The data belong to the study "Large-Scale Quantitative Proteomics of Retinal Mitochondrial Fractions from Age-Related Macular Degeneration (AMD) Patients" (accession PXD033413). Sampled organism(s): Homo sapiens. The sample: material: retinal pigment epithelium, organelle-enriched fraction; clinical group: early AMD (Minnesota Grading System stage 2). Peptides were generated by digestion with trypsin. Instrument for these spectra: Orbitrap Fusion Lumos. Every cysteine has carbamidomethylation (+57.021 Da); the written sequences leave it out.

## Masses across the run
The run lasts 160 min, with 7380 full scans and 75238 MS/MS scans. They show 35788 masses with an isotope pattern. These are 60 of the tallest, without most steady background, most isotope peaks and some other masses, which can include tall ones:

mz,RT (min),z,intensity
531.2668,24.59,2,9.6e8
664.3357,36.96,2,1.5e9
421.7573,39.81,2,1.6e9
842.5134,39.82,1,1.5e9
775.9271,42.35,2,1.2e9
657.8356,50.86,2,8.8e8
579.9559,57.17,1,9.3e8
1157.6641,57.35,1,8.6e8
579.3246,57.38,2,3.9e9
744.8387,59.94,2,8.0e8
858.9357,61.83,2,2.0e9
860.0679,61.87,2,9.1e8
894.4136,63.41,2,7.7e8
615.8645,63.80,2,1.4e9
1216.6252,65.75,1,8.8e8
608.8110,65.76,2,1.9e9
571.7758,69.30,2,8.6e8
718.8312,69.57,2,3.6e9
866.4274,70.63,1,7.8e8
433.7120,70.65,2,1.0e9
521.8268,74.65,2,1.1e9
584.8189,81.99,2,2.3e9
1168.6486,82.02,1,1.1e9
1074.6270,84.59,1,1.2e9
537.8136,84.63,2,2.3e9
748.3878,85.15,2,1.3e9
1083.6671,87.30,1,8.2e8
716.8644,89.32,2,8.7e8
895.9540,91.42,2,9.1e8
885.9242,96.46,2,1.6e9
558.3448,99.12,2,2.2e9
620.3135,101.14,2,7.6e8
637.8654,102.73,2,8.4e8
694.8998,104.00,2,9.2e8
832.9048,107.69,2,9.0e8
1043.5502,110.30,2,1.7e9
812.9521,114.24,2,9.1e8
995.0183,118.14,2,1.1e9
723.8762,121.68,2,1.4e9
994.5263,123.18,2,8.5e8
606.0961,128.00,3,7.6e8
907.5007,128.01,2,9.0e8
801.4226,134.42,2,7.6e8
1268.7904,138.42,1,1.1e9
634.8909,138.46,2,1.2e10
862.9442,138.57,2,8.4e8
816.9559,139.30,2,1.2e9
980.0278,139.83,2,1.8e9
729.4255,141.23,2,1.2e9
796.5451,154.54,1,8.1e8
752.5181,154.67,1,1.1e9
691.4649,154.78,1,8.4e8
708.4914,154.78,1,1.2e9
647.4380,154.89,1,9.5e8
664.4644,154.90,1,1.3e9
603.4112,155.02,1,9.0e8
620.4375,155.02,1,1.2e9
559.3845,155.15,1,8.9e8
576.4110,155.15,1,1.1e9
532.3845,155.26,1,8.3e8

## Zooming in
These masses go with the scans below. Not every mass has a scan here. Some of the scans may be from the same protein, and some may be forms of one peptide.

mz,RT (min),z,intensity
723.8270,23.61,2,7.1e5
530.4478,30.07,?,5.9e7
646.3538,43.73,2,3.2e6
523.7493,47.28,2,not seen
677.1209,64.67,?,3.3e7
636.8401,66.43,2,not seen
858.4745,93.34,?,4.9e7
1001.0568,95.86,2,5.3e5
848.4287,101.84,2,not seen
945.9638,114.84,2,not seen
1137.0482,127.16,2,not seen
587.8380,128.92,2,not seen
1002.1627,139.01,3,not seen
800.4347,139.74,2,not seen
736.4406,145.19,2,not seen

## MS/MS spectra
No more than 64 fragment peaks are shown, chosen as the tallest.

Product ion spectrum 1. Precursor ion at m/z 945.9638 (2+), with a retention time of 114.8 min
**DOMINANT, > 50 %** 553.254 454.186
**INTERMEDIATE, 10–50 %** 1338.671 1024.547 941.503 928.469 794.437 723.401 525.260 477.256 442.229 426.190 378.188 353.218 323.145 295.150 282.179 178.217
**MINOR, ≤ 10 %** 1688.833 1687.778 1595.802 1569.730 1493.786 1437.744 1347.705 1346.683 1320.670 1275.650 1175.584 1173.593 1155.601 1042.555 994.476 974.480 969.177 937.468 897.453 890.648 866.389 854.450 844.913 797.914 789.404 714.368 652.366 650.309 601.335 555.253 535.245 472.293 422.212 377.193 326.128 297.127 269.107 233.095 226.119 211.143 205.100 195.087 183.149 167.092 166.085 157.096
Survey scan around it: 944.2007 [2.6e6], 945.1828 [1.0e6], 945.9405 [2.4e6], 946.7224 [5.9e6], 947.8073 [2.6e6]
Best candidate: GAGHMVPTDKPLAAFTMF
Probability correct: 0.99
Close rivals: none close
Source protein: Lysosomal protective protein (CTSA, P10619)
Identified fragments: 166.085: y_1+; 167.092: internal GH-CO; 183.149: internal PL-CO; 195.087: internal GH; 205.100: internal TM-CO; 211.143: internal PL; 233.095: internal TM; 269.107: internal HM; 282.179: internal PLA; 295.150: a_4+; 297.127: y_2+; 323.145: b_4+; 326.128: internal GHM; 353.218: internal PLAA; 426.190: a_5+; 442.229: internal PTDK; 454.186: b_5+; 525.260: a_6+; 535.245: b_6-H2O+; 553.254: b_6+; 601.335: internal PLAAFT; 650.309: b_7+; 652.366: internal PTDKPL; 789.404: b_16-NH3++; 797.914: b_16++; 844.913: y_15-NH3++; 866.389: b_9+; 897.453: y_8+; 994.476: b_10+; 1275.650: b_13+; 1320.670: y_12-H2O+; 1338.671: y_12+; 1346.683: b_14+; 1437.744: y_13+; 1688.833: y_15-NH3+

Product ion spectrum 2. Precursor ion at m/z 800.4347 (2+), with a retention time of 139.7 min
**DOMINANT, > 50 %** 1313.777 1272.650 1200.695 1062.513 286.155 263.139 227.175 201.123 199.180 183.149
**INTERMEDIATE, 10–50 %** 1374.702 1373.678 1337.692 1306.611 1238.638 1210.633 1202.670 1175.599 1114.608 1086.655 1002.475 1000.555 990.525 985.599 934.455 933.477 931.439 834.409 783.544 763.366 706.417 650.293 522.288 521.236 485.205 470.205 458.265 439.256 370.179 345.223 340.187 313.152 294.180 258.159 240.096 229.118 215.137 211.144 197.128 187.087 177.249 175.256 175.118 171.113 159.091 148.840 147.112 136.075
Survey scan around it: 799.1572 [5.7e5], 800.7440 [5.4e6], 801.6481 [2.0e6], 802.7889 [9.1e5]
Best candidate: ILTPIEVAIEDMQK
Probability correct: 0.99
Close rivals: none close
Source protein: Dedicator of cytokinesis protein 7 (DOCK7, Q96N67)
Identified fragments: 147.112: y_1+; 199.180: a_2+; 227.175: b_2+; 340.187: internal PIE; 439.256: internal PIEV; 521.236: y_4+; 763.366: y_6+; 834.409: y_7+; 933.477: y_8+; 1062.513: y_9+; 1175.599: y_10+; 1272.650: y_11+

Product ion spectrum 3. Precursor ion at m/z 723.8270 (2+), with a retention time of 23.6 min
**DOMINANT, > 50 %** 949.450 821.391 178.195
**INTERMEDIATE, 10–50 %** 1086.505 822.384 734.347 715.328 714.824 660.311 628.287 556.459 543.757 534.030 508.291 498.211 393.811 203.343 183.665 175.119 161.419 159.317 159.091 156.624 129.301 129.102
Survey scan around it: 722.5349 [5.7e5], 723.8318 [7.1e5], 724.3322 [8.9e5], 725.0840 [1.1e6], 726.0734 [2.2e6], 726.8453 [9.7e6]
Best candidate: SSWHQSSFHSTR
Probability correct: 0.90
Close rivals: none close
Source protein: Plakophilin-2 (PKP2, Q99959)
Identified fragments: 159.091: immonium W; 175.119: y_1+; 498.211: b_4+; 543.757: y_9++; 628.287: y_10-NH3++; 714.824: p-H2O++; 715.328: p-H2O++ iso1; 821.391: y_7+; 949.450: y_8+; 1086.505: y_9+

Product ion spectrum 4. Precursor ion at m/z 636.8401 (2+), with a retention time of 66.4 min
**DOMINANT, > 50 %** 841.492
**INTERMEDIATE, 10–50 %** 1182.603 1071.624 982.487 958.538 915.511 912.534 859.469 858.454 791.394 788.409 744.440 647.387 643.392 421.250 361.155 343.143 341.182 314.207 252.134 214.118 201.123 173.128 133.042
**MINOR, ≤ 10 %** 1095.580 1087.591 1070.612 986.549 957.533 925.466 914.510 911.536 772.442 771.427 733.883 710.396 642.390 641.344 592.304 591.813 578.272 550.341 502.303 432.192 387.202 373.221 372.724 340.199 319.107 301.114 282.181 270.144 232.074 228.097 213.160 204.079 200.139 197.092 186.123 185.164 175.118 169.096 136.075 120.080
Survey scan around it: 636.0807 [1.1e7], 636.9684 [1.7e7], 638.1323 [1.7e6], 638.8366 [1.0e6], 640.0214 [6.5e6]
Best candidate: LSCAPPPPIHAI
Probability correct: 0.99
Close rivals: none close
Source protein: Solute carrier family 23 member 2 (SLC23A2, Q9UGH3)
Identified fragments: 133.042: immonium C(cam); 173.128: a_2+; 201.123: b_2+; 319.107: internal SCA; 340.199: y_3+; 343.143: b_3-H2O+; 361.155: b_3+; 372.724: y_7++; 421.250: y_8++; 432.192: b_4+; 502.303: internal PPPPI; 550.341: y_5+; 647.387: y_6+; 744.440: y_7+; 841.492: y_8+; 912.534: y_9+

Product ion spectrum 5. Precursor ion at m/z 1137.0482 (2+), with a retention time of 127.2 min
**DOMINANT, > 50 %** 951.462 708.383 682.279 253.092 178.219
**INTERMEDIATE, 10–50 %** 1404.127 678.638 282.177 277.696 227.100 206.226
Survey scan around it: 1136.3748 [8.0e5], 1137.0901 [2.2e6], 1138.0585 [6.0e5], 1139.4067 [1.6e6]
Best candidate: HDINSDGVLDEQELEALFTK
Probability correct: 0.60
Close rivals: none close
Source protein: Nucleobindin-1 (NUCB1, Q02818), if the peptide is right
Identified fragments: 253.092: b_2+; 682.279: b_6+; 708.383: y_6+; 951.462: b_9+

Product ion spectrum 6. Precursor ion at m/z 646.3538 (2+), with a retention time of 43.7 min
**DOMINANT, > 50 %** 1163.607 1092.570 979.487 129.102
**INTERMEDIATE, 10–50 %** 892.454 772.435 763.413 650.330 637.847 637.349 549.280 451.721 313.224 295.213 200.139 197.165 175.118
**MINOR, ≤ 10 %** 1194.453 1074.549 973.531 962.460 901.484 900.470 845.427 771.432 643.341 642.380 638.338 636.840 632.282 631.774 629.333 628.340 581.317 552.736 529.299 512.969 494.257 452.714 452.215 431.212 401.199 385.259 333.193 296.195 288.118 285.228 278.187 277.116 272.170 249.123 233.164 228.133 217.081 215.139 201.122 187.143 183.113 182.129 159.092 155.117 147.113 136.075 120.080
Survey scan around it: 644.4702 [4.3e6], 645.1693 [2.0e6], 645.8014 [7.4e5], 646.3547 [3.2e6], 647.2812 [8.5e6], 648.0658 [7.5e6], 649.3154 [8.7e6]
Best candidate: KALSELTTCLR
Probability correct: 0.99
Close rivals: none close
Source protein: Stromal interaction molecule 2 (STIM2, Q9P246)
Identified fragments: 175.118: y_1+; 182.129: b_2-H2O+; 183.113: b_2-NH3+; 187.143: internal LT-CO; 200.139: b_2+; 201.122: internal LS; 215.139: internal LT; 217.081: internal SE; 285.228: a_3+; 295.213: b_3-H2O+; 296.195: b_3-NH3+; 313.224: b_3+; 431.212: internal SELT; 529.299: b_5+; 549.280: y_4+; 637.349: p-H2O++; 637.847: p-NH3++; 642.380: b_6+; 650.330: y_5+; 763.413: y_6+; 892.454: y_7+; 962.460: y_8-NH3+; 979.487: y_8+; 1092.570: y_9+; 1163.607: y_10+

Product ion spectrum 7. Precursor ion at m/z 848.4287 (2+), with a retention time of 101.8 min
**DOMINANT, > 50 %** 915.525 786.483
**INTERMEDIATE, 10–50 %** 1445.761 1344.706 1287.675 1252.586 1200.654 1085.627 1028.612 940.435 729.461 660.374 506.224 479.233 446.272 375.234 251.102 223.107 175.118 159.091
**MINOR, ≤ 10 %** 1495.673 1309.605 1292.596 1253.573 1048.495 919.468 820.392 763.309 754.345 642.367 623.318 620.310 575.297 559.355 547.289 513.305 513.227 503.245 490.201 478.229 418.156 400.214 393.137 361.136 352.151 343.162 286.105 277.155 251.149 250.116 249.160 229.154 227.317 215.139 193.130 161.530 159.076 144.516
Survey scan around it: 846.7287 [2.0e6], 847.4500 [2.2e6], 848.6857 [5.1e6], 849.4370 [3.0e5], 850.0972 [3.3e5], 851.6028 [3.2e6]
Best candidate: SYTGSDGIEGGLLASIR
Probability correct: 0.99
Close rivals: none close
Source protein: Golgi-resident adenosine 3',5'-bisphosphate 3'-phosphatase (BPNT2, Q9NX62)
Identified fragments: 159.076: internal TG; 175.118: y_1+; 223.107: a_2+; 251.102: b_2+; 352.151: b_3+; 361.136: internal TGSD; 375.234: y_3+; 446.272: y_4+; 559.355: y_5+; 729.461: y_7+; 786.483: y_8+; 915.525: y_9+; 1028.612: y_10+; 1085.627: y_11+; 1200.654: y_12+; 1287.675: y_13+; 1344.706: y_14+; 1445.761: y_15+

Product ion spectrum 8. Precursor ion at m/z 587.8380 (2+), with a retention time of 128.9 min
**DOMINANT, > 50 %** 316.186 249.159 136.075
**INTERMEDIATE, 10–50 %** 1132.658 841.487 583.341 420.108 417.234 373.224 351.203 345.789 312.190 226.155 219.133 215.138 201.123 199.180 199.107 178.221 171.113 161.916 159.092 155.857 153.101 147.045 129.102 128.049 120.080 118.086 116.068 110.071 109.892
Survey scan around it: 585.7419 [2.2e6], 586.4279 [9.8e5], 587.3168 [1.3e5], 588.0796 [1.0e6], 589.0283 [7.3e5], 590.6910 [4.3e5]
Best candidate: YIGPLTITPTV
Probability correct: 0.99
Close rivals: none close
Source protein: Solute carrier family 23 member 2 (SLC23A2, Q9UGH3)
Identified fragments: 118.086: y_1+; 136.075: immonium Y; 201.123: y_2-H2O+; 219.133: y_2+; 249.159: a_2+; 312.190: internal PLT; 316.186: y_3+; 417.234: y_4+

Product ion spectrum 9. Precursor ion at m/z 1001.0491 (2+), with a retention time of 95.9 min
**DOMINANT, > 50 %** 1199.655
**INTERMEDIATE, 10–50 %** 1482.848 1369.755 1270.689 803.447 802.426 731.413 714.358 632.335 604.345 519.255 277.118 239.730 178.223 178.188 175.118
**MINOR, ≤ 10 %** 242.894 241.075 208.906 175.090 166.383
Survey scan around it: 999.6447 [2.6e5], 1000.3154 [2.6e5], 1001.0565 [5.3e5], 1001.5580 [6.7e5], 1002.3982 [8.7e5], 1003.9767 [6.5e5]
Best candidate: KFNEIVAPGSVQCLAVLR
Probability correct: 0.90
Close rivals: none close
Source protein: Serine/threonine-protein kinase MRCK beta (CDC42BPB, Q9Y5S2)
Identified fragments: 175.118: y_1+; 519.255: b_4+; 604.345: a_5+; 632.335: b_5+; 731.413: b_6+; 1199.655: y_11+; 1270.689: b_12+; 1369.755: y_13+; 1482.848: y_14+

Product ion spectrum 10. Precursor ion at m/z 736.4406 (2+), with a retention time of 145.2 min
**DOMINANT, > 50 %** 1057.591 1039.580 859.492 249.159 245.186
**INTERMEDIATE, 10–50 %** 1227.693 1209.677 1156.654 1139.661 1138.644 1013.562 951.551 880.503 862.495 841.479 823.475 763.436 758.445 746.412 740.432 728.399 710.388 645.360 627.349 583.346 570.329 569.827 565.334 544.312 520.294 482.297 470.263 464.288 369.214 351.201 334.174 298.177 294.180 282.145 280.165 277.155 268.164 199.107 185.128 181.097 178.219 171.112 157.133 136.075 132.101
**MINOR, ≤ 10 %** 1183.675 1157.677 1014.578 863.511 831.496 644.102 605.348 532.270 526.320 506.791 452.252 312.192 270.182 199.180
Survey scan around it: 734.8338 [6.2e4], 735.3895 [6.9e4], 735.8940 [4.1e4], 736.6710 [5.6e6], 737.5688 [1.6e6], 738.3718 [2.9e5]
Best candidate: YIGPLTITPTVALI
Probability correct: 0.99
Close rivals: none close
Source protein: Solute carrier family 23 member 2 (SLC23A2, Q9UGH3)
Identified fragments: 132.101: y_1+; 136.075: immonium Y; 157.133: internal AL-CO; 171.112: internal IG; 181.097: internal TP-H2O; 185.128: internal AL; 199.107: internal TP; 245.186: y_2+; 249.159: a_2+; 268.164: internal IGP; 277.155: b_2+; 280.165: internal PTV-H2O; 294.180: internal PLT-H2O; 298.177: internal PTV; 312.192: internal PLT; 334.174: b_3+; 369.214: internal GPLT; 482.297: internal PTVAL; 526.320: internal PLTIT; 544.312: b_5+; 627.349: b_6-H2O+; 645.360: b_6+; 740.432: b_7-H2O+; 758.445: b_7+; 831.496: a_8+; 841.479: b_8-H2O+; 859.492: b_8+; 1039.580: b_10-H2O+; 1057.591: b_10+; 1138.644: b_11-H2O+; 1156.654: b_11+; 1209.677: b_12-H2O+; 1227.693: b_12+

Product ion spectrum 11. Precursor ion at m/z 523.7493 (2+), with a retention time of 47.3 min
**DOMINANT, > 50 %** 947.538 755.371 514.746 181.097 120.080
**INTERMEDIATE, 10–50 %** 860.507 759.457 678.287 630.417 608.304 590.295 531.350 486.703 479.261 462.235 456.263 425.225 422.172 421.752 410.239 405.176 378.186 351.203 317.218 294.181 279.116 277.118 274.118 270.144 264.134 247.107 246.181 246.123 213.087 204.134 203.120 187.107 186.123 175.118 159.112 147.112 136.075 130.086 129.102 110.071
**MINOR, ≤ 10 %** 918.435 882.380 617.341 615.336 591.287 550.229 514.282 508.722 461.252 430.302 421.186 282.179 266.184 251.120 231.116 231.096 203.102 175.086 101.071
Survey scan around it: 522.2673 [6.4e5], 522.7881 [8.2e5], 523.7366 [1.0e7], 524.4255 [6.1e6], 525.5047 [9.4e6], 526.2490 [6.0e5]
Best candidate: QYFEQFGK
Probability correct: 0.99
Close rivals: none close
Source protein: RNA-binding protein Musashi homolog 1 (MSI1, O43347) (or a close relative)
Identified fragments: 101.071: a_1+; 120.080: immonium F; 129.102: y_1-H2O+; 130.086: y_1-NH3+; 136.075: immonium Y; 147.112: y_1+; 186.123: y_2-H2O+; 187.107: y_2-NH3+; 204.134: y_2+; 264.134: a_2+; 274.118: b_2-H2O+; 277.118: internal FE; 351.203: y_3+; 378.186: y_6++; 405.176: internal FEQ; 421.186: b_3-H2O+; 422.172: b_3-NH3+; 461.252: y_4-H2O+; 462.235: y_4-NH3+; 479.261: y_4+; 514.746: p-H2O++; 550.229: b_4-H2O+; 590.295: y_5-H2O+; 608.304: y_5+; 678.287: b_5-H2O+; 755.371: y_6+; 882.380: b_7-H2O+; 918.435: y_7+
Likely also present: VSTEVTLAVK [z=2] - 246.181: y_2+; 317.218: y_3+; 430.302: y_4+; 531.350: y_5+; 630.417: y_6+; 759.457: y_7+; 860.507: y_8+; 947.538: y_9+

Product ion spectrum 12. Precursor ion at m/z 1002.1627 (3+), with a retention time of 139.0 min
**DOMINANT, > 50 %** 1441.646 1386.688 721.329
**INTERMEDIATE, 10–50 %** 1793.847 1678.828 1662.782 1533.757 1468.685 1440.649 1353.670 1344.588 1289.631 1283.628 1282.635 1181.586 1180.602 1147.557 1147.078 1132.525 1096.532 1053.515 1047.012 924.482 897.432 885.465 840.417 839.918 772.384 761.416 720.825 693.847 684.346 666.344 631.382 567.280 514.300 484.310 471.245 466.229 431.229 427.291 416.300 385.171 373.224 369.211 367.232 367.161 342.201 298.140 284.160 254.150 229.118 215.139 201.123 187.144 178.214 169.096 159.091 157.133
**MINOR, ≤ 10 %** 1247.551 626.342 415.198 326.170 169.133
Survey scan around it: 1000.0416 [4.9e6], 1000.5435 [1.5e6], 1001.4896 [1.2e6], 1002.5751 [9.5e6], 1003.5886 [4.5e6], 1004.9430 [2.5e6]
Best candidate: EVPAESVTVWIDPLDATQEYTEDLRK
Probability correct: 0.98
Close rivals: none close
Source protein: Golgi-resident adenosine 3',5'-bisphosphate 3'-phosphatase (BPNT2, Q9NX62)
Identified fragments: 159.091: immonium W; 201.123: a_2+; 229.118: b_2+; 298.140: internal PAE; 326.170: b_3+; 385.171: internal PAES; 415.198: internal WID; 416.300: y_3+; 514.300: y_4-NH3+; 761.416: y_6+; 839.918: y_14++; 840.417: y_14++ iso1; 897.432: y_15++; 924.482: y_7+; 1047.012: y_17++; 1053.515: y_8+; 1096.532: y_18++; 1147.078: y_19++; 1181.586: y_9+; 1282.635: y_10+; 1283.628: y_10+ iso1; 1353.670: y_11+; 1468.685: y_12+; 1678.828: y_14+; 1793.847: y_15+

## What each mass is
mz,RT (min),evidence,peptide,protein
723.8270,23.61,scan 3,SSWHQSSFHSTR,PKP2
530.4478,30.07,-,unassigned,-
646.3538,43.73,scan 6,KALSELTTCLR,STIM2
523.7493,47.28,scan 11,QYFEQFGK,MSI1 (or a close relative)
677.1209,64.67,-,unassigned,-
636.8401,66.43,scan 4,LSCAPPPPIHAI,SLC23A2
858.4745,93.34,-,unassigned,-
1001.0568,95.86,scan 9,KFNEIVAPGSVQCLAVLR,CDC42BPB
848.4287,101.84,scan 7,SYTGSDGIEGGLLASIR,BPNT2
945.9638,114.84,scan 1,GAGHMVPTDKPLAAFTMF,CTSA
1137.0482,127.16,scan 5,HDINSDGVLDEQELEALFTK (uncertain),"NUCB1, if the peptide is right"
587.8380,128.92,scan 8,YIGPLTITPTV,SLC23A2
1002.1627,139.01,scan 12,EVPAESVTVWIDPLDATQEYTEDLRK,BPNT2
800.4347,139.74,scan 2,ILTPIEVAIEDMQK,DOCK7
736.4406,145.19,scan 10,YIGPLTITPTVALI,SLC23A2

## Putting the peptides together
- Scans 4, 8 and 10: 3 peptides of Solute carrier family 23 member 2 (SLC23A2, Q9UGH3). These scans cover residues 241-254 and 404-415 of its 650 residues.
- Scans 7 and 12: 2 peptides of Golgi-resident adenosine 3',5'-bisphosphate 3'-phosphatase (BPNT2, Q9NX62). These scans cover residues 163-188 and 324-340 of its 359 residues.